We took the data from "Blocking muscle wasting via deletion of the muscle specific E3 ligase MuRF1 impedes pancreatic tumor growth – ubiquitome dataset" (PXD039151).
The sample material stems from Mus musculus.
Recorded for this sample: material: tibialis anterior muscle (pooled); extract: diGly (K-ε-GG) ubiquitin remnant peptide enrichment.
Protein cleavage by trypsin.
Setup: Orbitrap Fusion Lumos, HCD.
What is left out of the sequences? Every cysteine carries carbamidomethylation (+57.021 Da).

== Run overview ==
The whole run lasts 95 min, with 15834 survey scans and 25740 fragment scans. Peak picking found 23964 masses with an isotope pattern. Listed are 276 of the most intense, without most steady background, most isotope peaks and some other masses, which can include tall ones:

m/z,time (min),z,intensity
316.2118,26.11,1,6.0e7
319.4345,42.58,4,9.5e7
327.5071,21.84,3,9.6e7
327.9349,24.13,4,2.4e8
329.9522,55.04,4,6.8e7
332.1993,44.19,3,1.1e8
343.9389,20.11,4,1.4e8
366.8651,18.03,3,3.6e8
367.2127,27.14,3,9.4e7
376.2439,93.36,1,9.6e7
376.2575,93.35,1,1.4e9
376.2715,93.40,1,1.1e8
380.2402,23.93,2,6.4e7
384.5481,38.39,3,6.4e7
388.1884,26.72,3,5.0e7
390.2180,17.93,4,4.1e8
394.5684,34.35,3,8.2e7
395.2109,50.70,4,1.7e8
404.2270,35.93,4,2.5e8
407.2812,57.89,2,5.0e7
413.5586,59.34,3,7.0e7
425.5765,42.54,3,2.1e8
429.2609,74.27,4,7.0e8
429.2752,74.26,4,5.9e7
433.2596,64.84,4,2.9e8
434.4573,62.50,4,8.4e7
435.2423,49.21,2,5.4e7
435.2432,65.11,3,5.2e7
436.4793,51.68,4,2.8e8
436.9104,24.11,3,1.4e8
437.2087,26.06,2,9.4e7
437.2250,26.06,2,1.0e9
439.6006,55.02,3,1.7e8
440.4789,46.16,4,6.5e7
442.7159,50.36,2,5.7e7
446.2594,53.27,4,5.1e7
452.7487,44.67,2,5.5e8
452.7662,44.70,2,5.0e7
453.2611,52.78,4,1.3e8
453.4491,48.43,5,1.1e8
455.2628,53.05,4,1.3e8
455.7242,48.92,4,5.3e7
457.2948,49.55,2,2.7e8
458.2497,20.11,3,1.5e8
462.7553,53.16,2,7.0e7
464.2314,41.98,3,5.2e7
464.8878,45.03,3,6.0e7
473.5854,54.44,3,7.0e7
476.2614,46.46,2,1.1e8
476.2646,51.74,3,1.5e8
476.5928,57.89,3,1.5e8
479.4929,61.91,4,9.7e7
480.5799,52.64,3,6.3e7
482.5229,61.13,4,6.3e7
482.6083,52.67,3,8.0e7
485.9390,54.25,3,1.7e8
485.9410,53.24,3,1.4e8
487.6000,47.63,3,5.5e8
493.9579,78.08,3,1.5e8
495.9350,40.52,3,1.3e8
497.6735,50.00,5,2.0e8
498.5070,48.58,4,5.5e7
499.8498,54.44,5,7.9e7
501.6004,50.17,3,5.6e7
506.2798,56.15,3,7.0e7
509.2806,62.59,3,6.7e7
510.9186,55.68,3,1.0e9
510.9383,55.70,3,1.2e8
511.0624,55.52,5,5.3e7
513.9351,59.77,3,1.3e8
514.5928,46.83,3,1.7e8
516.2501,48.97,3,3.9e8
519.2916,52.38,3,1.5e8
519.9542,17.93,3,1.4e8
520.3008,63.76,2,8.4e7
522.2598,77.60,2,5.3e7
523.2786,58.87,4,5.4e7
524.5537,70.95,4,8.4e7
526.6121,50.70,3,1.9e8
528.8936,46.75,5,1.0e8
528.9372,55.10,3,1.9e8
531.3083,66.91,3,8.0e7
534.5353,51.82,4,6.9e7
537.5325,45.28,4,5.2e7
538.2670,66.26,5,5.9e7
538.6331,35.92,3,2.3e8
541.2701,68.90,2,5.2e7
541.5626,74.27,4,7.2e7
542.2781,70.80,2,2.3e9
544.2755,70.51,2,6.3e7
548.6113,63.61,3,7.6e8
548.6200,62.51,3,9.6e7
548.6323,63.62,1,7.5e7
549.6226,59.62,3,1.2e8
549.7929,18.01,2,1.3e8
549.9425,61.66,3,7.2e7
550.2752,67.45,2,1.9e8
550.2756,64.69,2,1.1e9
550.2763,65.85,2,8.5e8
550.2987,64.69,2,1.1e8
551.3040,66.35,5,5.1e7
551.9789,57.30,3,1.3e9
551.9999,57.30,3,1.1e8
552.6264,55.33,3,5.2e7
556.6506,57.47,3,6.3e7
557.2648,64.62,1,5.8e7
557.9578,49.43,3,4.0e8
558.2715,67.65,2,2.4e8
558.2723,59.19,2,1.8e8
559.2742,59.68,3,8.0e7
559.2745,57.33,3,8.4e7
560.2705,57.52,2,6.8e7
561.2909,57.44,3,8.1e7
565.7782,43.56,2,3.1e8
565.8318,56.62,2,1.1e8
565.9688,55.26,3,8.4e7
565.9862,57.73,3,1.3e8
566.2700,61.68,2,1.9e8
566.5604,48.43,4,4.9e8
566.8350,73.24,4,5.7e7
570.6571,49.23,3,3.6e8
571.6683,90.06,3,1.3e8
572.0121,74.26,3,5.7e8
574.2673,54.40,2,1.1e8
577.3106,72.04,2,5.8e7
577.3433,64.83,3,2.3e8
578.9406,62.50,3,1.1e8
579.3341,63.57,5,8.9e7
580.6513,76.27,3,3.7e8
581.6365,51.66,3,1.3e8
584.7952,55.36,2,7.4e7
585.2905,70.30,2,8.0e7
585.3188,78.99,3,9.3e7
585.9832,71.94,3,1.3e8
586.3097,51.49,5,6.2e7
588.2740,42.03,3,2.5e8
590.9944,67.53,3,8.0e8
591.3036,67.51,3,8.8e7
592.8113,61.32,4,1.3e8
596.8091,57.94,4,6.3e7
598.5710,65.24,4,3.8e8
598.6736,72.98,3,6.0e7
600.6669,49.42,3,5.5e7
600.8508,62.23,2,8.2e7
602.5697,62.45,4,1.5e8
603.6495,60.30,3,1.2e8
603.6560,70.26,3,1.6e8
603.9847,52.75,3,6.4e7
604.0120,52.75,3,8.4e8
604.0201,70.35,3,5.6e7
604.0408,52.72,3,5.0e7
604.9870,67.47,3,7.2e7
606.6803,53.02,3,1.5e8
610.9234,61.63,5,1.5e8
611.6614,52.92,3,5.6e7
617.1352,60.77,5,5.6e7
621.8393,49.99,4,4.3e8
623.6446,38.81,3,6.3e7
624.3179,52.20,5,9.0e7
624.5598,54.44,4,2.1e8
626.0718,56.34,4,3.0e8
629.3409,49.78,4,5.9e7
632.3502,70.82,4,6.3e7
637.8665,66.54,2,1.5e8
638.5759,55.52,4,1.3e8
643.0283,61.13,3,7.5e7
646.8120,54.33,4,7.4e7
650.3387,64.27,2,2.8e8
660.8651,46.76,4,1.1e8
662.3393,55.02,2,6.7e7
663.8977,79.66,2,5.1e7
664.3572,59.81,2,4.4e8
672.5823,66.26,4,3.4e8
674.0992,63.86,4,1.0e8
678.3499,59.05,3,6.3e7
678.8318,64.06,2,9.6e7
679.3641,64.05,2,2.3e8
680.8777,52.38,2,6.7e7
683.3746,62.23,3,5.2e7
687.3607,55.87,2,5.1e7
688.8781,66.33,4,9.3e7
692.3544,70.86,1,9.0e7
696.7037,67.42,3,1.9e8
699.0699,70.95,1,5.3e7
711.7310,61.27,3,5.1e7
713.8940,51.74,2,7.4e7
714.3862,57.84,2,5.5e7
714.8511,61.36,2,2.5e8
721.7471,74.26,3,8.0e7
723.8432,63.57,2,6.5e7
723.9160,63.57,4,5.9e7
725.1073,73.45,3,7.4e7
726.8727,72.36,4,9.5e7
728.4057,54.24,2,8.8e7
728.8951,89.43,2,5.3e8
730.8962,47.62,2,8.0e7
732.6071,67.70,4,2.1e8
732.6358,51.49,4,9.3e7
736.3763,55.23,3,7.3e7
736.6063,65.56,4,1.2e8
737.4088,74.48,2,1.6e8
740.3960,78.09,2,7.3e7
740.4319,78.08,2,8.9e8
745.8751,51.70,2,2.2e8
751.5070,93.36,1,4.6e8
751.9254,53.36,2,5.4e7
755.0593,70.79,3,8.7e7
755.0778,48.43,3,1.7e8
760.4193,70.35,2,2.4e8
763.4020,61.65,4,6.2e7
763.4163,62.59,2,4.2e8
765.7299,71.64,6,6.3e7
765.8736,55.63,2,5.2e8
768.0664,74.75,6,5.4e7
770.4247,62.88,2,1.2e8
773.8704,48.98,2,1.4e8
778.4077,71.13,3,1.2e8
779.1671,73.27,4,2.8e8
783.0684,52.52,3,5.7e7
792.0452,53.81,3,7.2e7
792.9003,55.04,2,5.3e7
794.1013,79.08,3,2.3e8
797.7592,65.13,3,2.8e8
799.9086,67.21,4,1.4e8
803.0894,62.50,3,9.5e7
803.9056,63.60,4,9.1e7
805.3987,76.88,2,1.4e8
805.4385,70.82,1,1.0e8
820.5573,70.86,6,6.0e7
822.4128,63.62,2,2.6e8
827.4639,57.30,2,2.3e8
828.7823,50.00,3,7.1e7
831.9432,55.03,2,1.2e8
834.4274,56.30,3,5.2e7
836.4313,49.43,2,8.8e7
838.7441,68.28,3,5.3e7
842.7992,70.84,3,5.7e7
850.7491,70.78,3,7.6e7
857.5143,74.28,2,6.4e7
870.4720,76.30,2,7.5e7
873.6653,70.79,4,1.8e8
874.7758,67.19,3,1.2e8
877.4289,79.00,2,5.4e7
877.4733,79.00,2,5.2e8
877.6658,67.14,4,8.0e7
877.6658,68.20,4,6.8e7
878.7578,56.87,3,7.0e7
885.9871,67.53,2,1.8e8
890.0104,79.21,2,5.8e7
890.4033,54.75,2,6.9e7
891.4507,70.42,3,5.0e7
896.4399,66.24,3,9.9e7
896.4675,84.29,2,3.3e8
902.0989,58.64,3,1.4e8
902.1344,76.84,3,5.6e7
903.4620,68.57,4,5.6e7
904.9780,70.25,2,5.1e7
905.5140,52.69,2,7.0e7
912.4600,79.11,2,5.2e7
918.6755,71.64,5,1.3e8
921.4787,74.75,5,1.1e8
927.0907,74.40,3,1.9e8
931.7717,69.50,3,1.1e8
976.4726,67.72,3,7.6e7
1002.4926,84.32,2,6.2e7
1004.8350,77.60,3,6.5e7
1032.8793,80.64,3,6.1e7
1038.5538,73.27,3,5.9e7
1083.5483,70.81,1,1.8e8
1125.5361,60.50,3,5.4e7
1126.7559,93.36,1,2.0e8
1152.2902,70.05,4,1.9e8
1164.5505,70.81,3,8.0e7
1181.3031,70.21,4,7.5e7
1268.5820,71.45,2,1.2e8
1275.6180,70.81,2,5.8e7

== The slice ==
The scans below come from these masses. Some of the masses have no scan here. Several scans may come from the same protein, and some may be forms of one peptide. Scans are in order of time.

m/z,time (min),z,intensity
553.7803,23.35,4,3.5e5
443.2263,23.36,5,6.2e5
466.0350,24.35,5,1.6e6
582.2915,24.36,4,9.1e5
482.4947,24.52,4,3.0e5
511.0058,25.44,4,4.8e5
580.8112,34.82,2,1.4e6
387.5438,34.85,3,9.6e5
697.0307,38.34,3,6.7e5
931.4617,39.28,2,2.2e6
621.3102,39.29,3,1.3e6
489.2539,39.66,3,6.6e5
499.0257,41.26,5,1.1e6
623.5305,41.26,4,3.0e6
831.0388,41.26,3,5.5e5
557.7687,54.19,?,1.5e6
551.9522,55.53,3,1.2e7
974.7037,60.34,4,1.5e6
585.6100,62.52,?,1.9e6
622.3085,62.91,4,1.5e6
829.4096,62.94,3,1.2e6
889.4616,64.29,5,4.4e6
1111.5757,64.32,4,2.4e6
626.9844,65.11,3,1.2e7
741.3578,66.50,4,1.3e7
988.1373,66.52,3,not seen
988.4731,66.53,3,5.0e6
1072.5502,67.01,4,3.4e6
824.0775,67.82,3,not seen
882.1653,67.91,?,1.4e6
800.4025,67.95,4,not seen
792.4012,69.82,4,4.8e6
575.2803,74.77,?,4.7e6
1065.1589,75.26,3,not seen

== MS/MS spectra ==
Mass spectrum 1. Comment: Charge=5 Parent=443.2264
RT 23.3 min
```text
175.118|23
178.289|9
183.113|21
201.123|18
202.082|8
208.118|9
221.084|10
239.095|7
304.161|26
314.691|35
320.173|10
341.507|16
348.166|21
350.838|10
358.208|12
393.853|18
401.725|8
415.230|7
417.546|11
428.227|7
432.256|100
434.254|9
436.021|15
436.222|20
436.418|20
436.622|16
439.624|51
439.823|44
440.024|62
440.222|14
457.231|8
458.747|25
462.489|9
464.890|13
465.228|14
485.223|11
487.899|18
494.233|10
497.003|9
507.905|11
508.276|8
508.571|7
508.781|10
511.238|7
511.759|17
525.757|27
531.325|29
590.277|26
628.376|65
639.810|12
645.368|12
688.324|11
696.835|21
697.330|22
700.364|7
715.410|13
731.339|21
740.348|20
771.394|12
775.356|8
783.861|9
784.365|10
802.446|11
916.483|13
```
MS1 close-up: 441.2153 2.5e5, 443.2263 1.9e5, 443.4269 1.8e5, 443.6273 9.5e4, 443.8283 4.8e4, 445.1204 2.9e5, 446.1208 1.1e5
Annotated peaks:
y3 432.256
y5 628.376
parent-NH3^5 iso1 440.024
parent-H2O^5 439.624
parent-NH3^5 439.823
y5++ 314.691
y4 531.325
b8-H2O++ 525.757
y2 304.161
b9-H2O++ 590.277
y8++ 458.747
y1 175.118
b11-NH3++ 697.330
b3-H2O 348.166
b11-H2O++ 696.835
b12-H2O++ 740.348
a2 201.123
parent-NH3^5 iso2 440.222
y6 715.410
y8 916.483
b10-H2O++ 639.810
y6++ 358.208
y7 802.446
b4-H2O 485.223
b13-H2O++ iso1 784.365
y9++ iso1 508.781
y3-NH3++ 208.118
b13-H2O++ 783.861
y7++ 401.725
int NS 202.082
y9++ 508.276
y3-NH3 415.230
Candidates: {"EVHHKNWHEVNSSPVKER": "99%"}

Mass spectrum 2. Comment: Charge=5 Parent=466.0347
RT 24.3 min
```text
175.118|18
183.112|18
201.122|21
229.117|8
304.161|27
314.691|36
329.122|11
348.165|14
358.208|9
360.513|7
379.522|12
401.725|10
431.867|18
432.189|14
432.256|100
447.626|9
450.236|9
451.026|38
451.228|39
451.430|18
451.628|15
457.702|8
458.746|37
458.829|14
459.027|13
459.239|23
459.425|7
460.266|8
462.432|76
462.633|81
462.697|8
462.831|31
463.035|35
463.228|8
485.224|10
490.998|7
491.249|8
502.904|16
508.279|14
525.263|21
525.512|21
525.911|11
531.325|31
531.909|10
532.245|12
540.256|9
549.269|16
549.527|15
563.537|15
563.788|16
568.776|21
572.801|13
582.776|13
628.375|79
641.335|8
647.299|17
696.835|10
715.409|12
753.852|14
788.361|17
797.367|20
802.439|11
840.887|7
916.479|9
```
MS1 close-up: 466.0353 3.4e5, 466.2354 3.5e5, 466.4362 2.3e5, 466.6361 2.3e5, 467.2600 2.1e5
Compared with scan 1, this peptide measures about 114.04 Da heavier. Recurring here: scan 1's y5++, y6, y6++, y7, y7++, y8, y8++ and y9++.
Annotated peaks:
y3 432.256
parent-NH3^5 462.633
y5 628.375
parent-H2O^5 462.432
y8++ 458.746
y5++ 314.691
parent-NH3^5 iso2 463.035
y4 531.325
parent-NH3^5 iso1 462.831
y2 304.161
a2 201.122
b12-H2O++ 797.367
y1 175.118
b9-H2O++ 647.299
y10-H2O++ 563.788
y9++ 508.279
b3-H2O 348.165
b11-H2O++ 753.852
b8-H2O++ 582.776
y10++ 572.801
y6 715.409
y7 802.439
b10-H2O++ 696.835
y7++ 401.725
b4-H2O 485.224
y6++ 358.208
y8 916.479
y8-NH3++ 450.236
y11++ 641.335
b2 229.117
b13-H2O++ 840.887
Candidates: {"EVHHK[GG]NWHEVNSSPVKER": "99%"}

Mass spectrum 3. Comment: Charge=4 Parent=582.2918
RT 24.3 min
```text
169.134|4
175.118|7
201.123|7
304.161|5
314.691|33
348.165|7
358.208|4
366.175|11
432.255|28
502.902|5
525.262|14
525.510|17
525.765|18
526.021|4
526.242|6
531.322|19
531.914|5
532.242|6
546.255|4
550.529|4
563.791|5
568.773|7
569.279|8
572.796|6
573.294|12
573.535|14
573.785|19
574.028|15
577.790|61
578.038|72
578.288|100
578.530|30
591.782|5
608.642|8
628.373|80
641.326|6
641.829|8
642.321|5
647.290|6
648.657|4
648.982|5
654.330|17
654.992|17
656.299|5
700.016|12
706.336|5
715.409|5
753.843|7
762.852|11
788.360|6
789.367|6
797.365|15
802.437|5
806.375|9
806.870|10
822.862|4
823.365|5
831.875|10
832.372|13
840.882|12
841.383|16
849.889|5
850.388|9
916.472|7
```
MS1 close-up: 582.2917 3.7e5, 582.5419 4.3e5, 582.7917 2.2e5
The same neutral mass as scan 2, at another charge and at about the same time. Shared peaks include that scan's y5, y5++, y6, y6++, y7, y8, y10++ and y11++.
Annotated peaks:
parent-NH3++++ iso1 578.288
y5 628.373
parent-NH3++++ 578.038
parent-H2O++++ 577.790
y5++ 314.691
y3 432.255
y4 531.322
y16++++ iso2 525.765
y16++++ iso1 525.510
y15+++ 654.330
b13-NH3++ 841.383
b12-H2O++ 797.365
y16++++ 525.262
b13-H2O++ 840.882
y16+++ 700.016
b3 366.175
b11++ 762.852
b12++ iso1 806.870
b13++ iso1 850.388
b12++ 806.375
y11++ iso1 641.829
y14+++ 608.642
a2 201.123
b3-H2O 348.165
y8 916.472
y1 175.118
b11-H2O++ 753.843
y10++ 572.796
b9-H2O++ 647.290
y11++ 641.326
b13++ 849.889
b9++ 656.299
b8++ 591.782
y2 304.161
y6 715.409
y10-H2O++ 563.791
y7 802.437
y16++++ iso3 526.021
y6++ 358.208
Candidates: {"EVHHK[GG]NWHEVNSSPVKER": "99%"}

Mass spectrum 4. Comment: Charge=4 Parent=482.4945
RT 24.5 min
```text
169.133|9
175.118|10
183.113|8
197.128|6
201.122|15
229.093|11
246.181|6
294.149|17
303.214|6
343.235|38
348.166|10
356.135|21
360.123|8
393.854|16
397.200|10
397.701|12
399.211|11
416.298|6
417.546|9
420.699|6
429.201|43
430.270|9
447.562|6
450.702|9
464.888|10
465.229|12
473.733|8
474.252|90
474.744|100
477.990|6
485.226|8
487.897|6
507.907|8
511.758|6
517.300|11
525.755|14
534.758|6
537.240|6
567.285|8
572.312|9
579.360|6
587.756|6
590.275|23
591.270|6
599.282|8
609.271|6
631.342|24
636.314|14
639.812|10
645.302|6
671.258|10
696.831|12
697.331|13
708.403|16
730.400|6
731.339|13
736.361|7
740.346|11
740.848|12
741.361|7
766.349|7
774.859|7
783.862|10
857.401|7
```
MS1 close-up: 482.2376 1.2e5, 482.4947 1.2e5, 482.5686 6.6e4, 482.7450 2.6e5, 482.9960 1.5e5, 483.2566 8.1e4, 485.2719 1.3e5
Against scan 1, this peptide measures about 285.15 Da lighter. Shifted by that mass: that scan's y4 to 246.181 (y2 here), y5 to 343.235 (y3 here), y6 to 430.270 (y4 here), y7 to 517.300 (y5 here).
Annotated peaks:
y3 343.235
b5 631.342
b9-H2O++ 590.275
a2 201.122
b8-H2O++ 525.755
b11-NH3++ 697.331
b11-H2O++ 696.831
b12-NH3++ 740.848
b12-H2O++ 740.346
y5 517.300
b13-H2O++ 783.862
b3-H2O 348.166
b10-H2O++ 639.812
y4 430.270
b4-H2O 485.226
b9++ 599.282
b8++ 534.758
y7 730.400
y2 246.181
parent-H2O++++ 477.990
Candidates: {"EVHHKNWHEVNSSPVK": "90%"}

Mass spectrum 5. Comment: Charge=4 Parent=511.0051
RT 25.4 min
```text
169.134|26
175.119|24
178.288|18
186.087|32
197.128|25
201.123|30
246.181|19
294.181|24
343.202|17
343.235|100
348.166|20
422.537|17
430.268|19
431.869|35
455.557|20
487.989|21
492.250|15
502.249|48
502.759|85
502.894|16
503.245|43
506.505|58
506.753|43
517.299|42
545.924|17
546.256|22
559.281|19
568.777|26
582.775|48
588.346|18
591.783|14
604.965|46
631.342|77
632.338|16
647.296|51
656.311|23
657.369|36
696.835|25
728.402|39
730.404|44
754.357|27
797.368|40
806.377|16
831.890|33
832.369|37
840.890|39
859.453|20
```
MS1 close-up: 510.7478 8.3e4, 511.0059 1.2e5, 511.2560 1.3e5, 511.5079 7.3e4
Relative to scan 4, this peptide measures about 114.04 Da heavier. Recurring here: that scan's y2, y3, y4, y5 and y7. Moved by the same mass, divided by the ion's charge: scan 4's b8++ to 591.783, b9++ to 656.311.
Annotated peaks:
y3 343.235
y6 631.342
parent-H2O++++ 506.505
b9-H2O++ 647.296
b8-H2O++ 582.775
y14+++ 604.965
y7 730.404
parent-NH3++++ 506.753
y5 517.299
b12-H2O++ 797.368
b13-H2O++ 840.890
a2 201.123
int PV-CO 169.134
b10-H2O++ 696.835
int PV 197.128
b9++ 656.311
b3-H2O 348.166
y8 859.453
y4 430.268
y2 246.181
y13+++ 559.281
b12++ 806.377
b8++ 591.783
Candidates: {"EVHHK[GG]NWHEVNSSPVK": "99%"}

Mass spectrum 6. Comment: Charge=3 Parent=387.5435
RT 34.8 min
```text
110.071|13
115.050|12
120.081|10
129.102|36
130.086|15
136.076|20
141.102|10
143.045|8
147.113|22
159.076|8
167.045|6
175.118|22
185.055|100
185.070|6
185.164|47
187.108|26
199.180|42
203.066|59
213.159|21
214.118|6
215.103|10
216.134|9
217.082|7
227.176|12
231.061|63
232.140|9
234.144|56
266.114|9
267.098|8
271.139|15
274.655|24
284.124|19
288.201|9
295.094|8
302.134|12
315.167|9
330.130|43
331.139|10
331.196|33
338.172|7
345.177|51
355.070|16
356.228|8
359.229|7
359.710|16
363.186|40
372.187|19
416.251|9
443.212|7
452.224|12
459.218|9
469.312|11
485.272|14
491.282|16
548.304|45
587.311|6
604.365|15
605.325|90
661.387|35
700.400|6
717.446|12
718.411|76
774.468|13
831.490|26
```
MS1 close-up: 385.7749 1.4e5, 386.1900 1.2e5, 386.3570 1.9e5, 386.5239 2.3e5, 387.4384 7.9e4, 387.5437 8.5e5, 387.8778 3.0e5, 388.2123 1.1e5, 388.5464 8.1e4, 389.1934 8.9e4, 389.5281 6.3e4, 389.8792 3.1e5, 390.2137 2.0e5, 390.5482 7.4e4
Annotated peaks:
y4 605.325
y5 718.411
b2 231.061
a2 203.066
y2 234.144
y3-H2O 345.177
int VL-CO 185.164
b3 330.130
int LL-CO 199.180
y3 363.186
y1-H2O 129.102
int DV-CO 187.108
y6 831.490
y1 147.113
int VL 213.159
int K[GG]E 372.187
y5++ 359.710
y1-NH3 130.086
int LK[GG]E 485.272
a3 302.134
int LL 227.176
int LLK[GG] 469.312
int DV 215.103
y6++ 416.251
int K[GG]ES 459.218
y2-H2O 216.134
int LK[GG] 356.228
int ES 217.082
b4 443.212
y4-H2O 587.311
y5-H2O 700.400
Candidates: {"DDVLLK[GG]ESK": "99%"}

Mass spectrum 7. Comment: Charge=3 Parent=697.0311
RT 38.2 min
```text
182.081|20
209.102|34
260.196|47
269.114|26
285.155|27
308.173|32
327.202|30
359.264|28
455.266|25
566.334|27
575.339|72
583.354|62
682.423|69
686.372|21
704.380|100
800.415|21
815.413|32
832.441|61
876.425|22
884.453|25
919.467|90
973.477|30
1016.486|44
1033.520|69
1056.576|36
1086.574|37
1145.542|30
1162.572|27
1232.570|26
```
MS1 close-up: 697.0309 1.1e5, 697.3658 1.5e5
Annotated peaks:
y6 704.380
y8 919.467
y5 575.339
y9 1033.520
b7 682.423
b6 583.354
y7 832.441
y2 260.196
y9-NH3 1016.486
b11 1056.576
y7-NH3 815.413
y10-NH3 1145.542
y3 359.264
y10 1162.572
b6-NH3 566.334
int AVN 285.155
y11-NH3 1232.570
b10-H2O++ 455.266
y6-H2O 686.372
Candidates: {"VKAVNAVGTSENSQESEVIK": "99%"}

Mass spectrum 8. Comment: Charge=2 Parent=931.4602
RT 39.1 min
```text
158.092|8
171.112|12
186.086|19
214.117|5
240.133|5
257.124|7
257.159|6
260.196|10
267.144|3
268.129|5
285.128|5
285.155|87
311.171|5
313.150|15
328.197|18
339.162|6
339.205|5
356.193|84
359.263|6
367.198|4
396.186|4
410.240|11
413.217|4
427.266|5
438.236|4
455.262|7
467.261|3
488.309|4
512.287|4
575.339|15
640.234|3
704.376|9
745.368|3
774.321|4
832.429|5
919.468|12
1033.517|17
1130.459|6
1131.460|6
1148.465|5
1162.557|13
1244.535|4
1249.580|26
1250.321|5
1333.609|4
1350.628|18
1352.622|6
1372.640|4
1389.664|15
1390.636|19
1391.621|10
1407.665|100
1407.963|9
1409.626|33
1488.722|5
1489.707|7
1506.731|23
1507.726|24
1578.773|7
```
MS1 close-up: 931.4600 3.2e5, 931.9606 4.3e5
Compared with scan 7, the neutral mass is about 227.17 Da lighter. Recurring here: scan 7's y2, y3, y5, y6, y7, y8, y9 and y10. Moved by the same mass: that scan's b6 to 356.193 (b4 here), b7 to 455.262 (b5 here).
Annotated peaks:
y13 1407.665
b3 285.155
b4 356.193
y11 1249.580
y14 iso1 1507.726
y14 1506.731
int NA 186.086
y13-NH3 1390.636
a4 328.197
y12 1350.628
y9 1033.517
y13-H2O 1389.664
y5 575.339
y10 1162.557
y8 919.468
b2 171.112
y2 260.196
y6 704.376
int NA-CO 158.092
y14-NH3 1489.707
b5 455.262
y3 359.263
b4-NH3 339.162
a3 257.159
y14-H2O 1488.722
a5 427.266
y7 832.429
b3-NH3 268.129
int VN 214.117
b6 512.287
b5-NH3 438.236
y4 488.309
y12-NH3 1333.609
b3-H2O 267.144
y14-NH3++ 745.368
Candidates: {"AVNAVGTSENSQESEVIK": "99%"}

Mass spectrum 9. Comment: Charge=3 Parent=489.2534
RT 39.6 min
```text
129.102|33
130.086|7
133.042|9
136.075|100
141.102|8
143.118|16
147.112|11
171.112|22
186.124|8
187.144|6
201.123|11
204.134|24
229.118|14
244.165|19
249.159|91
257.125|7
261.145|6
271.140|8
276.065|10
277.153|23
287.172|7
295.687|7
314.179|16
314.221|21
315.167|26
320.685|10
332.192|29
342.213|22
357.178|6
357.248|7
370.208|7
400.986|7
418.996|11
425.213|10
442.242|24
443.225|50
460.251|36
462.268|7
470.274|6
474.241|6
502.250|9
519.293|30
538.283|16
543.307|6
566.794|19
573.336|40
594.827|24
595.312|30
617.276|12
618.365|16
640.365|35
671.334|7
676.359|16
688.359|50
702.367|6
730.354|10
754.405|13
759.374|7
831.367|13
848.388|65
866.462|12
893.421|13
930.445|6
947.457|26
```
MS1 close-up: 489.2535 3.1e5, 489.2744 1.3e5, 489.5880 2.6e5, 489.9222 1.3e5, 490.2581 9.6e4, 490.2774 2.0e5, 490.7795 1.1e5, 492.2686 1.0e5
Annotated peaks:
Imm-Y 136.075
a2 249.159
y7 848.388
y4-NH3 443.225
y6 688.359
y5 573.336
y4 460.251
y1-H2O 129.102
y9++ 595.312
b3 519.293
y3 332.192
y8 947.457
y3-NH3 315.167
y2 204.134
y4-H2O 442.242
b2 277.153
int K[GG]V 342.213
int K[GG]V-CO 314.221
b4 618.365
int DL 229.118
b6 893.421
y7-NH3 831.367
y1 147.112
int DL-CO 201.123
int CD 276.065
Imm-C(cam) 133.042
y2-H2O 186.124
y6-NH3 671.334
int QQ 257.125
int LQQ 370.208
y5++ 287.172
y1-NH3 130.086
int DLQ 357.178
y8-NH3 930.445
y8++ 474.241
Candidates: {"YLK[GG]VCDLQQGK": "99%"}

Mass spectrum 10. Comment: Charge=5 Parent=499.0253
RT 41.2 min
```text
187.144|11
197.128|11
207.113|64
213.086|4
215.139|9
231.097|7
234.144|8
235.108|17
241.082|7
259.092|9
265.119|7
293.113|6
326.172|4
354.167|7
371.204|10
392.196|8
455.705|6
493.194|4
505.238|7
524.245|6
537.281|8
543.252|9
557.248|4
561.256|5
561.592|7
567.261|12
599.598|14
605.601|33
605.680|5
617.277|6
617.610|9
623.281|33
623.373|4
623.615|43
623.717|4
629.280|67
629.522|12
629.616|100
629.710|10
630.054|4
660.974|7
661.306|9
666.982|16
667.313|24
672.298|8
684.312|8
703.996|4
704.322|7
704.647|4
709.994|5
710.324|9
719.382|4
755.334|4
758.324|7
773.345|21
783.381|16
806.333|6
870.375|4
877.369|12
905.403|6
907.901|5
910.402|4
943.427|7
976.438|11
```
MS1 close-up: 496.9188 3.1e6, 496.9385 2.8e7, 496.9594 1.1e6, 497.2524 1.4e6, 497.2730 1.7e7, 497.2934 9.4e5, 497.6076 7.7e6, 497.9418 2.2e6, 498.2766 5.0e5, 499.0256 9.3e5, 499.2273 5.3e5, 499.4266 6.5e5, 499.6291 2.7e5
Annotated peaks:
y16+++ iso1 629.616
y16+++ 629.280
a2 207.113
y15+++ 605.601
y17+++ iso1 667.313
y7 773.345
b2 235.108
y17+++ 666.982
y14+++ 567.261
y3 371.204
y5 543.252
y18+++ iso1 710.324
y2 234.144
y6 672.298
y16++ 943.427
y9++ 505.238
y8++ 455.705
y13+++ 524.245
y15++ 907.901
y18+++ 709.994
y7-H2O 755.334
y8 910.402
b4 493.194
Candidates: {"AYEEIADEERFEVHTEGDHSK": "99%"}

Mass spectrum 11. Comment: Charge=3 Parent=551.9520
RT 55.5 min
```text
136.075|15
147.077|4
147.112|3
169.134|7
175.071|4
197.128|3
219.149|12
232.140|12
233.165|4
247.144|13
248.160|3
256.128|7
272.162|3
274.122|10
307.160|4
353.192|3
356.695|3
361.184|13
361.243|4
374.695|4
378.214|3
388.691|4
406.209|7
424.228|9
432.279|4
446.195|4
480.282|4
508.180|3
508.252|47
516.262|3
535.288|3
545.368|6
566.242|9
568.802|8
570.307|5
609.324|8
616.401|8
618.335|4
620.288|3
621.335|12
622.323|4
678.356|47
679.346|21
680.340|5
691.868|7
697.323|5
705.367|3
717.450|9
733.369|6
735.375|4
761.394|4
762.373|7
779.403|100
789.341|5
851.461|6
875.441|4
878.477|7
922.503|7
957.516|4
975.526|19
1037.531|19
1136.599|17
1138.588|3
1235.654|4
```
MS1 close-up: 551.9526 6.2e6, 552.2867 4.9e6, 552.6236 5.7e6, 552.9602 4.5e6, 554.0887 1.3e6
Annotated peaks:
y7 779.403
y6 678.356
y4 508.252
y9 975.526
Imm-Y 136.075
y3 361.184
y5 621.335
y2 232.140
b2 274.122
int CK[GG]Y 566.242
int K[GG]Y 406.209
y8 878.477
int PV-CO 169.134
y7-NH3 762.373
b5++ 388.691
y7-H2O 761.394
y9-H2O 957.516
b6 875.441
y10 1138.588
int K[GG]Y-CO 378.214
b3 516.262
int PV 197.128
int TGL 272.162
Candidates: {"ICK[GG]YPVTGLFEGR": "99%"}

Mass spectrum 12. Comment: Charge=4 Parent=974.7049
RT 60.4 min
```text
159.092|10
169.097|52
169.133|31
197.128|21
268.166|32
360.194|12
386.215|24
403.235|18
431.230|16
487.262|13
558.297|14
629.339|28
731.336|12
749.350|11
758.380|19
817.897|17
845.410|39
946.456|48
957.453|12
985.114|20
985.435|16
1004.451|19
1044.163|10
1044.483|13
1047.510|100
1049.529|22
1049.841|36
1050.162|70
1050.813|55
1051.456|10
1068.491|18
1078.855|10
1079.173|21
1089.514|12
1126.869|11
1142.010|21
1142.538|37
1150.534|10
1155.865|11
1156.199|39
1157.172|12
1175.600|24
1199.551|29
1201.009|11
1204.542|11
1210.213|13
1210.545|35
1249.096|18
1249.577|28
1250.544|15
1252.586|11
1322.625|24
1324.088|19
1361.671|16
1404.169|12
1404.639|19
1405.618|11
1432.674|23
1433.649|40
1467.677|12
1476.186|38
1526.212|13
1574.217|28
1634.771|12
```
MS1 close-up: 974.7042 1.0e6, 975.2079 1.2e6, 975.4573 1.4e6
Annotated peaks:
y10 1047.510
b2 169.097
y9 946.456
y32+++ iso1 1156.199
y8 845.410
y26++ 1476.186
y28+++ 1049.841
y33+++ iso1 1210.545
b3 268.166
int PV-CO 169.133
y21++ 1199.551
y6 629.339
y28++ 1574.217
y23++ 1322.625
y11 1175.600
y3 386.215
y25++ 1432.674
int PV 197.128
y20++ 1142.010
y18++ 1004.451
y7 758.380
y19++ 1068.491
y22++ 1249.096
a4 403.235
y15++ 817.897
b4 431.230
y12 1361.671
y5 558.297
y4 487.262
y33+++ 1210.213
b28++ 1526.212
b12 1089.514
y26-NH3++ 1467.677
int PVY 360.194
b8-H2O 731.336
y15 1634.771
y24++ 1404.169
b8 749.350
y32+++ 1155.865
b13 1252.586
y31+++ 1126.869
Imm-W 159.092
y29+++ 1078.855
Candidates: {"APVYSGSSPVSGYFVDFKEEDSGEWKTTSEAATPNR": "99%"}

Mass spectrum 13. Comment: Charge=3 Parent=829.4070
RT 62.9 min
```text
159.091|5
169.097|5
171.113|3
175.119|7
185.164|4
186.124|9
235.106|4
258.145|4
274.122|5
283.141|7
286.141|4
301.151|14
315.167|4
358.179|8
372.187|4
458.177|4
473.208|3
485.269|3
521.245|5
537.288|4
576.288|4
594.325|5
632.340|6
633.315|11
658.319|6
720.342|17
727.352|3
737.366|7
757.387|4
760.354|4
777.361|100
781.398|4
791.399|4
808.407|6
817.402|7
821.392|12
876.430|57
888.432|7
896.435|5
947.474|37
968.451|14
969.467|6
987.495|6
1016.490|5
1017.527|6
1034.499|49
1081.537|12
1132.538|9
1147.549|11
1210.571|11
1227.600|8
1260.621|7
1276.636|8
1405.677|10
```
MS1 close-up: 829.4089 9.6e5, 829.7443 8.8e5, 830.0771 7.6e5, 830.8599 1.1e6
Annotated peaks:
y7 777.361
y8 876.430
y10 1034.499
y9 947.474
y6 720.342
b8 968.451
b3 301.151
b7 821.392
b9 1081.537
y5 633.315
b10 1210.571
b20-H2O++ 1147.549
y12 1405.677
b2 186.124
y11 1276.636
int PLM[Oxidation] 358.179
b3-H2O 283.141
y1 175.119
b6 658.319
int FIEK[GG] 632.340
Imm-W 159.091
int PLM[Oxidation]Y 521.245
b6-CH4SO 594.325
y10-H2O 1016.490
b2-NH3 169.097
int PLM[Oxidation]YFI 781.398
b7-CH4SO 757.387
y4 576.288
int EK[GG] 372.187
int SAV 258.145
int SAVG 315.167
int IEK[GG] 485.269
int AV 171.113
int DPLM[Oxidation] 473.208
Candidates: {"GKDPLM[Oxidation]YFIEK[GG]SAVGSGSWQR": "99%"}

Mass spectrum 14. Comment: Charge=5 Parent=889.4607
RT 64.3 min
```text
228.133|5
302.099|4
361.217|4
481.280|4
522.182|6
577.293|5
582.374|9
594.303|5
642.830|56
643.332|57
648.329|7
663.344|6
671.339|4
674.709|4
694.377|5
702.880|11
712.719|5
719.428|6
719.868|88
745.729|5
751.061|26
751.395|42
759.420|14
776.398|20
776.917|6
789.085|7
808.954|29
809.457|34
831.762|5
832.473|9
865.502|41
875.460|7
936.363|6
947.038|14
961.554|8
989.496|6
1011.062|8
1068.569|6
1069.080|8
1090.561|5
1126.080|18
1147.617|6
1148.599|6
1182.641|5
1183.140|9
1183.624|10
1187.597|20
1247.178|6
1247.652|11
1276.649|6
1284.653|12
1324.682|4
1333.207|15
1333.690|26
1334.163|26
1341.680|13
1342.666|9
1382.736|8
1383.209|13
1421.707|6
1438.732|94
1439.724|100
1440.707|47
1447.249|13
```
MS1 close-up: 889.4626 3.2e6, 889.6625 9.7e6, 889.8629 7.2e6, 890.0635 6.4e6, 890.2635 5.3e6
Annotated peaks:
y14 iso1 1439.724
y14 1438.732
y14++ 719.868
y12++ iso1 643.332
y12++ 642.830
b19+++ iso1 751.395
b15++ 865.502
b14++ iso1 809.457
b14++ 808.954
b19+++ 751.061
y11 1187.597
y7 776.398
b19++ 1126.080
b16++ 947.038
b13++ 759.420
y13 1341.680
y12 1284.653
b12++ 702.880
b20++ iso1 1183.140
b5 582.374
b17++ 1011.062
b8 961.554
b18++ iso1 1069.080
y8 875.460
y6 648.329
b6 719.428
int YQDD 522.182
b10 1147.617
y14-NH3 1421.707
y9 989.496
b18++ 1068.569
b18+++ 712.719
int VQ 228.133
b21+++ 831.762
b20++ 1182.641
y10 1090.561
y11++ 594.303
y5 577.293
b12-NH3++ 694.377
b8++ 481.280
b23-NH3++ 1324.682
y13++ 671.339
y3 361.217
int EGD 302.099
Candidates: {"RLQAIHLEGEKEIVIYQDDLEGDVQIPGPPTNVQASEVSR": "99%"}

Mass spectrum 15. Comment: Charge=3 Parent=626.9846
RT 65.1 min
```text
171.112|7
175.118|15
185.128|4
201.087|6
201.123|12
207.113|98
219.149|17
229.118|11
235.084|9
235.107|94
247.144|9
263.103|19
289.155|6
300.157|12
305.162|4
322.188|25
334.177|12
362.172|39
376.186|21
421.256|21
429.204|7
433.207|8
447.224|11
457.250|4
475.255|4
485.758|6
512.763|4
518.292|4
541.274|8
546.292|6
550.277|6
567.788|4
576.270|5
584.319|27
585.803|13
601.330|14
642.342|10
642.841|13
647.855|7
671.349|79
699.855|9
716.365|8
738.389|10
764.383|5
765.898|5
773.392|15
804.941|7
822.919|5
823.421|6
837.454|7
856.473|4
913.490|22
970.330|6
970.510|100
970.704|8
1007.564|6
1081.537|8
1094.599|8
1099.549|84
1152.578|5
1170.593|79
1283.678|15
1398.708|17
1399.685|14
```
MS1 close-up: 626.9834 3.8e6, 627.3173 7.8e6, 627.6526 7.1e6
Annotated peaks:
y7 970.510
a2 207.113
b2 235.107
y8 1099.549
y5 671.349
y9 1170.593
int VFD 362.172
y4 584.319
y2 322.188
y6 913.490
y3 421.256
int FDL 376.186
int FD 263.103
int VF-CO 219.149
y11 1398.708
y10 1283.678
y1 175.118
y12++ 773.392
y10++ iso1 642.841
y9++ 585.803
int DLA 300.157
b3 334.177
int DL-CO 201.123
int DL 229.118
int FDLA 447.224
y10++ 642.342
y11++ 699.855
int VF 247.144
int AVFD 433.207
y8-H2O 1081.537
y8-H2O++ 541.274
int AV 171.112
y7++ 485.758
y13++ iso1 823.421
int AE 201.087
y8++ 550.277
y13++ 822.919
y9-H2O 1152.578
y12-H2O++ 764.383
int LA 185.128
y6++ 457.250
int VFDL 475.255
y2-NH3 305.162
Candidates: {"YAVFDLAEGK[GG]SYVFR": "99%"}

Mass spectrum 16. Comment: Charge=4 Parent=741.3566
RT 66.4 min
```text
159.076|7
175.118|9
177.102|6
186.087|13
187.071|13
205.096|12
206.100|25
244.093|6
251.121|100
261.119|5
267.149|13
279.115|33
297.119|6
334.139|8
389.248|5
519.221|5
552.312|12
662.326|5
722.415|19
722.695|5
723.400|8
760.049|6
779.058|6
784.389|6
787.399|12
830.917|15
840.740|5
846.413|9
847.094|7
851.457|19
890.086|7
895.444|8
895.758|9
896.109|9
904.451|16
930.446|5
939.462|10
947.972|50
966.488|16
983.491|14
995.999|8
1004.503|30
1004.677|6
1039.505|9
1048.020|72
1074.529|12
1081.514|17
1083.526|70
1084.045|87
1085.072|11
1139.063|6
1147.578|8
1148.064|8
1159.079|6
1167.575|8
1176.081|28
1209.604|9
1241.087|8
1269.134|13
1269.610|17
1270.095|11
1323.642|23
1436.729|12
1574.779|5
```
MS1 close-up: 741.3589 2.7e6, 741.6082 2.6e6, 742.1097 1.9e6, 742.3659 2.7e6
Annotated peaks:
a2 251.121
y18++ 1048.020
y19++ 1083.526
y16++ 947.972
b2 279.115
y17++ 1004.503
y21++ 1176.081
y11 1323.642
y6 722.415
y7 851.457
y9 1081.514
y8 966.488
y15++ 904.451
y14++ 830.917
int GE 187.071
int GQ 186.087
y19-H2O++ 1074.529
y13++ 787.399
y4 552.312
int FG 205.096
y12 1436.729
y16-NH3++ 939.462
y10 1209.604
y23+++ 846.413
y1 175.118
y18-NH3++ 1039.505
y20++ 1147.578
y21-NH3++ 1167.575
y24+++ 895.444
int FGE 334.139
y17-NH3++ 995.999
int AS 159.076
y21+++ 784.389
int FG-CO 177.102
y20-NH3++ 1139.063
int GEG 244.093
y3 389.248
y19+++ 722.695
y11++ 662.326
Candidates: {"MFFGEGQASLSFSHLNKDDEGLYTLR": "99%"}

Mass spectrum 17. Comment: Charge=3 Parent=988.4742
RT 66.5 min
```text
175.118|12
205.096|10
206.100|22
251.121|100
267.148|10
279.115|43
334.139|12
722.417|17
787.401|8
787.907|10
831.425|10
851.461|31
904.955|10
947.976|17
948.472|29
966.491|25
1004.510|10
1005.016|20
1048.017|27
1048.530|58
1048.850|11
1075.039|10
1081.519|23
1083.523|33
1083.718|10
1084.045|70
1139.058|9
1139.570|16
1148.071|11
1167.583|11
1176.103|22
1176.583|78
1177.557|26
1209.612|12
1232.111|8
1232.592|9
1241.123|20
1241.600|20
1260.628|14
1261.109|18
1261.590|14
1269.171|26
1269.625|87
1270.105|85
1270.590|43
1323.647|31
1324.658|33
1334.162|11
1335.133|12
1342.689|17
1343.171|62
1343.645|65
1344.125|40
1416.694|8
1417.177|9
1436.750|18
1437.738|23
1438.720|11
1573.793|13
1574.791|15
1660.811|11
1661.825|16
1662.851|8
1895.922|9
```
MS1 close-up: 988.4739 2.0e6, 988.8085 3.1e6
Against scan 16, this peptide measures about 1.00 Da heavier. Shared peaks include that scan's b2, y1, y6, y7, y8, y9 and y10. Shifted by that mass, divided by the ion's charge: scan 16's y11 to 1324.658, y12 to 1437.738, y13++ to 787.907, y14++ to 831.425, y15++ to 904.955.
Annotated peaks:
a2 251.121
y23++ 1269.625
y21++ 1176.583
y19++ 1084.045
y24++ 1343.171
y18++ 1048.530
b2 279.115
y11 1324.658
y7 851.461
y16++ 948.472
y8 966.491
y12 1437.738
y9 1081.519
y22++ 1241.123
y17++ 1005.016
y23-NH3++ 1261.109
y6 722.417
y20-NH3++ 1139.570
y14 1661.825
y13 1574.791
y23-H2O++ 1260.628
y1 175.118
y10 1209.612
y21-H2O++ 1167.583
y20++ 1148.071
y24-H2O++ 1334.162
y15++ 904.955
y13++ 787.907
y14++ 831.425
y19-H2O++ 1075.039
y16 1895.922
y20-H2O++ 1139.058
y22-NH3++ 1232.592
y22-H2O++ 1232.111
y25++ 1416.694
Candidates: {"MFFGEGQASLSFSHLN[Deamidated]KDDEGLYTLR": "85%", "another sequence or form": "15%"}

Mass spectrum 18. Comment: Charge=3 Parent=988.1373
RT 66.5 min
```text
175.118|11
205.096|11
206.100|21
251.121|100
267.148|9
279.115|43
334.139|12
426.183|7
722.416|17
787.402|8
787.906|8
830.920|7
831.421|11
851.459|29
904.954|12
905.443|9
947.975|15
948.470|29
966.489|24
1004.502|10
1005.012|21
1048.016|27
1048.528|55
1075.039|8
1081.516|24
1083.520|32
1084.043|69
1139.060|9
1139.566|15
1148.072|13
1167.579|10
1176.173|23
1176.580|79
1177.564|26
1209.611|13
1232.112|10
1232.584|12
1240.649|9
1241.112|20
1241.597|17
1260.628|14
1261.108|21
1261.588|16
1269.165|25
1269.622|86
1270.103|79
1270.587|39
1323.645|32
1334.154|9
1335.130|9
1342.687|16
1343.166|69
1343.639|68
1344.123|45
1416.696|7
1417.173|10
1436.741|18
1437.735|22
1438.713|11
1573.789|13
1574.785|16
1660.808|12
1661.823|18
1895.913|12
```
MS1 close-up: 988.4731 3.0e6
The same neutral mass as scan 16, in a different charge state and at about the same time. Shared peaks include scan 16's y10, y11, y12, y13++, y14++, y16++, y17++ and y18++.
Annotated peaks:
a2 251.121
b2 279.115
y11 1323.645
y7 851.459
y8-H2O 948.470
y18++ 1048.016
y9 1081.516
y8 966.489
y12 iso1 1437.735
y17++ iso1 1005.012
y14 iso1 1661.823
y12 1436.741
y6 722.416
y13 iso1 1574.785
y16++ 947.975
y20-NH3++ iso1 1139.566
y23-NH3++ 1260.628
y10 1209.611
y13 1573.789
y14 1660.808
int FGE 334.139
y14++ iso1 831.421
y1 175.118
y21-NH3++ 1167.579
y17++ 1004.502
y22-NH3++ 1232.112
y20-NH3++ 1139.060
y24-NH3++ 1334.154
y13++ iso1 787.906
y13++ 787.402
y19-NH3++ 1075.039
y14++ 830.920
b3 426.183
Candidates: {"MFFGEGQASLSFSHLNKDDEGLYTLR": "99%"}

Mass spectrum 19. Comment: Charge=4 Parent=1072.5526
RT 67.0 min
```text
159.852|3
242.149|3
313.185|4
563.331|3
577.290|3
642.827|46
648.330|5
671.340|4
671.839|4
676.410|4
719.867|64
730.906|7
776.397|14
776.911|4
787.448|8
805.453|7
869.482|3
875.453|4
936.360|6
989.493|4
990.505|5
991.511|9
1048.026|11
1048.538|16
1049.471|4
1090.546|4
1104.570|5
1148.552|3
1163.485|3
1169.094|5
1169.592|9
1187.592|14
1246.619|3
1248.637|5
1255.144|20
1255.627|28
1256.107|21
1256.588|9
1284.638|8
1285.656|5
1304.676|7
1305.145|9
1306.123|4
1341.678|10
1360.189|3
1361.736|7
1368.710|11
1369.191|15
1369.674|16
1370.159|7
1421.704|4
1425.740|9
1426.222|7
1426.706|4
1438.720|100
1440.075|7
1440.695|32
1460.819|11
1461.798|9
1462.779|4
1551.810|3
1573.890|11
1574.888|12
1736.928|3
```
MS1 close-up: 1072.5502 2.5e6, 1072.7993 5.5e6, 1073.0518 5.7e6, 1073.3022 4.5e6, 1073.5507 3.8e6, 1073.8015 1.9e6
Against scan 14, this peptide measures about 156.09 Da lighter. Recurring here: that scan's y10, y11, y12, y12++, y13, y13++, y14 and y14++. Shifted by that mass, divided by the ion's charge: that scan's b6 to 563.331 (b5 here), b8 to 805.453 (b7 here), b10 to 991.511 (b9 here), b14++ to 730.906 (b13++ here), b15++ to 787.448 (b14++ here).
Annotated peaks:
y14 1438.720
y14++ 719.867
y12++ 642.827
y11 1187.592
y7 776.397
b14 iso1 1574.888
b18++ 1048.026
b13 1460.819
b14 1573.890
y13 1341.678
y11-H2O 1169.592
b9 991.511
b14++ 787.448
y12 1284.638
b12 1361.736
b23++ 1304.676
b7 805.453
b13++ 730.906
b19++ 1104.570
b20++ 1169.094
y6 648.330
b11 1248.637
b6 676.410
b3 313.185
y8 875.453
y10 1090.546
y9 989.493
y14-NH3 1421.704
y13++ iso1 671.839
y13++ 671.340
b15 1736.928
b24-NH3++ 1360.189
y5 577.290
y15 1551.810
b5 563.331
b2 242.149
b22-NH3++ 1246.619
Candidates: {"LQAIHLEGEKEIVIYQDDLEGDVQIPGPPTNVQASEVSR": "99%"}

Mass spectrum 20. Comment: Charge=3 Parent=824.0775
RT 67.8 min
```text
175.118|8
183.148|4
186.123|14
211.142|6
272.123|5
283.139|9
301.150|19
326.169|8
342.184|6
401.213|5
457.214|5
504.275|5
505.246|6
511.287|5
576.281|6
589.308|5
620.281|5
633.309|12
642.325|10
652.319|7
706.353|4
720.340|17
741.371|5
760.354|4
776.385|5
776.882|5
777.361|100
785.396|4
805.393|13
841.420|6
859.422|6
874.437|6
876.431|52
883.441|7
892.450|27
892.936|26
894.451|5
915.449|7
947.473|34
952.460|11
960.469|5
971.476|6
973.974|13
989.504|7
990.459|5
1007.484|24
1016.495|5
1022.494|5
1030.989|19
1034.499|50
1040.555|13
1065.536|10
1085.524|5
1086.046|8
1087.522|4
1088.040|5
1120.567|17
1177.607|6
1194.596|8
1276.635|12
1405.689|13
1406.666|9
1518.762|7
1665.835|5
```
Compared with scan 13, the neutral mass is about 15.99 Da lighter. Recurring here: scan 13's y5, y6, y7, y8, y9, y10, y11 and y12. Shifted by that mass: that scan's b6 to 642.325, b7 to 805.393, b8 to 952.460, b9 to 1065.536, b10 to 1194.596.
Annotated peaks:
y7 777.361
y8 876.431
y10 1034.499
y9 947.473
b3 301.150
y6 720.340
b2 186.123
b7 805.393
y12 1405.689
y11 1276.635
y5 633.309
b8 952.460
b6 642.325
b9 1065.536
b3-H2O 283.139
int DPL 326.169
y1 175.118
b10 1194.596
y13 1518.762
int PLMYF 652.319
int PL 211.142
int PLM 342.184
y4 576.281
y16-H2O++ 971.476
int PLMY 505.246
y18++ 1085.524
b5 511.287
int DPLM 457.214
y10-H2O 1016.495
y14 1665.835
int K[GG]SA 401.213
int PL-CO 183.148
Candidates: {"GKDPLMYFIEK[GG]SAVGSGSWQR": "99%"}

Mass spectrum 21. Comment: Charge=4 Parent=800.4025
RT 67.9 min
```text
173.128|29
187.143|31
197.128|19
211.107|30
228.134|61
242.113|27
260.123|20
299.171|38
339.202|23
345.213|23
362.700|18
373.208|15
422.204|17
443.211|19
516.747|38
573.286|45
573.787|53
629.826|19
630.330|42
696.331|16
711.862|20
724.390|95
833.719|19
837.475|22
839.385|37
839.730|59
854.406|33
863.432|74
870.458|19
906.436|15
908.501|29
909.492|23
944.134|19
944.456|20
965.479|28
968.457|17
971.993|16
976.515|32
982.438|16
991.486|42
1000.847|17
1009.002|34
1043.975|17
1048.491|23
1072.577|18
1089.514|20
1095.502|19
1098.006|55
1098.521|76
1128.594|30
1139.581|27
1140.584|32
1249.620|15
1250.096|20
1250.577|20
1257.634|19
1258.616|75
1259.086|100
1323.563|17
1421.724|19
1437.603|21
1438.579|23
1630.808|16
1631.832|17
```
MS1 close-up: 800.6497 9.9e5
Annotated peaks:
b2 228.134
y19++ 1098.006
y8 991.486
b3 299.171
y22+++ 839.385
y7 854.406
b2-NH3 211.107
y9 1048.491
y12 1437.603
y22-NH3++ 1250.096
y19-NH3++ 1089.514
y11 1323.563
y3 422.204
Candidates: {"VQAALTVPSHPYGITLLNCDGHSMTLGW[Dioxidation]K": "35%", "another sequence or form": "65%"}

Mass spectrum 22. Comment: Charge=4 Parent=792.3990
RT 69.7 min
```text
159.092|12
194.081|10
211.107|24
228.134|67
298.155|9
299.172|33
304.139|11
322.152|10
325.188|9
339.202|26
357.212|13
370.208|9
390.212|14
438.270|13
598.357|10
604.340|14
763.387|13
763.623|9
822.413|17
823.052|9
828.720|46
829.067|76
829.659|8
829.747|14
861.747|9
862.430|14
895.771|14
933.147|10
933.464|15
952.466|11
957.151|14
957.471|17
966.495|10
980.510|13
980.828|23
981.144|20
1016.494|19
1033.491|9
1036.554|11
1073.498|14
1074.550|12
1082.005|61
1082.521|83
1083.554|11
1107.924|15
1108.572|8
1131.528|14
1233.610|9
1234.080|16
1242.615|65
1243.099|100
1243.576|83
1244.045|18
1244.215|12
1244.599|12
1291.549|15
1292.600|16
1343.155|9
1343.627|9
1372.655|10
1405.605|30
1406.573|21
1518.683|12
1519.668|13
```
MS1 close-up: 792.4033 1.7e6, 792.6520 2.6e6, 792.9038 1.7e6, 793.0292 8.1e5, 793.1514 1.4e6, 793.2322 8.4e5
Annotated peaks:
b2 228.134
y22++ 1242.615
y19++ 1082.005
y22+++ 828.720
b3 299.172
y12 1405.605
b2-NH3 211.107
y9 1016.494
y7 822.413
y22-NH3++ 1234.080
y11 1291.549
y5 604.340
y19-NH3++ 1073.498
y3 390.212
y10 1131.528
int AALT 357.212
Imm-W 159.092
y13 1518.683
int PSH-H2O 304.139
y25+++ 933.147
int PSH 322.152
y22-H2O++ 1233.610
y23+++ 861.747
b4 370.208
y18++ 1033.491
Candidates: {"VQAALTVPSHPYGITLLNCDGHSMTLGWK": "99%"}

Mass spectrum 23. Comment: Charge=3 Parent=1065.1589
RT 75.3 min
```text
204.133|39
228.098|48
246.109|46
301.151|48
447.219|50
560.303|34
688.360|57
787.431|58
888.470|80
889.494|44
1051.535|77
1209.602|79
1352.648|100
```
Annotated peaks:
y23++ 1352.648
y8 888.470
y11 1209.602
y9 1051.535
y7 787.431
y6 688.360
y4 447.219
b3-H2O 228.098
y3-H2O 301.151
b3 246.109
y2 204.133
y5 560.303
Candidates: {"STGMIEMVMDRFTIENEGTYTVQIQDGK": "90%"}

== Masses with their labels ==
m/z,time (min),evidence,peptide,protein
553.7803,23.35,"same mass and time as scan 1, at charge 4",EVHHKNWHEVNSSPVKER,Myom2
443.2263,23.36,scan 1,EVHHKNWHEVNSSPVKER,Myom2
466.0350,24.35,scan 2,EVHHK[GG]NWHEVNSSPVKER,Myom2
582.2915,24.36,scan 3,EVHHK[GG]NWHEVNSSPVKER,Myom2
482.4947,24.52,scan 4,EVHHKNWHEVNSSPVK,Myom2
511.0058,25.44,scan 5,EVHHK[GG]NWHEVNSSPVK,Myom2
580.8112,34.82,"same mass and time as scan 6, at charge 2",DDVLLK[GG]ESK,Myom2
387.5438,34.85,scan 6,DDVLLK[GG]ESK,Myom2
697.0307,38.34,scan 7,VKAVNAVGTSENSQESEVIK,Myom2
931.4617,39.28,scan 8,AVNAVGTSENSQESEVIK,Myom2
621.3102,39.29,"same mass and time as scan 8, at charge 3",AVNAVGTSENSQESEVIK,Myom2
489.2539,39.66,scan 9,YLK[GG]VCDLQQGK,Myom2
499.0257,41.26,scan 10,AYEEIADEERFEVHTEGDHSK,Myom2
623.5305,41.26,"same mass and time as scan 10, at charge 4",AYEEIADEERFEVHTEGDHSK,Myom2
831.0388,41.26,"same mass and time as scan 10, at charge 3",AYEEIADEERFEVHTEGDHSK,Myom2
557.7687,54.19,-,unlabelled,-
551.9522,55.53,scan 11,ICK[GG]YPVTGLFEGR,Myom2
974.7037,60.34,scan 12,APVYSGSSPVSGYFVDFKEEDSGEWKTTSEAATPNR,Myom2
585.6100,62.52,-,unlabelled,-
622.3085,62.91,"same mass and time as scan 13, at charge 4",GKDPLM[Oxidation]YFIEK[GG]SAVGSGSWQR,Myom2
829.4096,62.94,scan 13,GKDPLM[Oxidation]YFIEK[GG]SAVGSGSWQR,Myom2
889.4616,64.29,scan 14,RLQAIHLEGEKEIVIYQDDLEGDVQIPGPPTNVQASEVSR,Myom2
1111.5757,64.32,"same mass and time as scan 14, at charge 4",RLQAIHLEGEKEIVIYQDDLEGDVQIPGPPTNVQASEVSR,Myom2
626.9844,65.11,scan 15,YAVFDLAEGK[GG]SYVFR,Myom2
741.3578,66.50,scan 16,MFFGEGQASLSFSHLNKDDEGLYTLR,Myom2
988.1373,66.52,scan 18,MFFGEGQASLSFSHLNKDDEGLYTLR,Myom2
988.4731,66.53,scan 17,MFFGEGQASLSFSHLN[Deamidated]KDDEGLYTLR,Myom2
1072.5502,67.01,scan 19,LQAIHLEGEKEIVIYQDDLEGDVQIPGPPTNVQASEVSR,Myom2
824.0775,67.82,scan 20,GKDPLMYFIEK[GG]SAVGSGSWQR,Myom2
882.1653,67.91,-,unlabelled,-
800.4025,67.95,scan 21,VQAALTVPSHPYGITLLNCDGHSMTLGW[Dioxidation]K (only a guess),"Myom2, if the peptide is right"
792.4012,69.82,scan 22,VQAALTVPSHPYGITLLNCDGHSMTLGWK,Myom2
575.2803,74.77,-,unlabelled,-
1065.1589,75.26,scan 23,STGMIEMVMDRFTIENEGTYTVQIQDGK,Myom2

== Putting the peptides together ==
- Scans 1, 2, 3, 4, 5, 6, 7, 8, 9, 10, 11, 12, 13, 14, 15, 16, 17, 18, 19, 20, 22 and 23: 16 peptides of Myomesin 2 (Myom2, Q14BI5). These scans cover residues 319-327, 331-356, 439-451, 485-524, 538-558, 570-584, 684-732, 751-768, 835-881, 946-966 and 1069-1096 of its 1463 residues. Scan 21 may belong here too.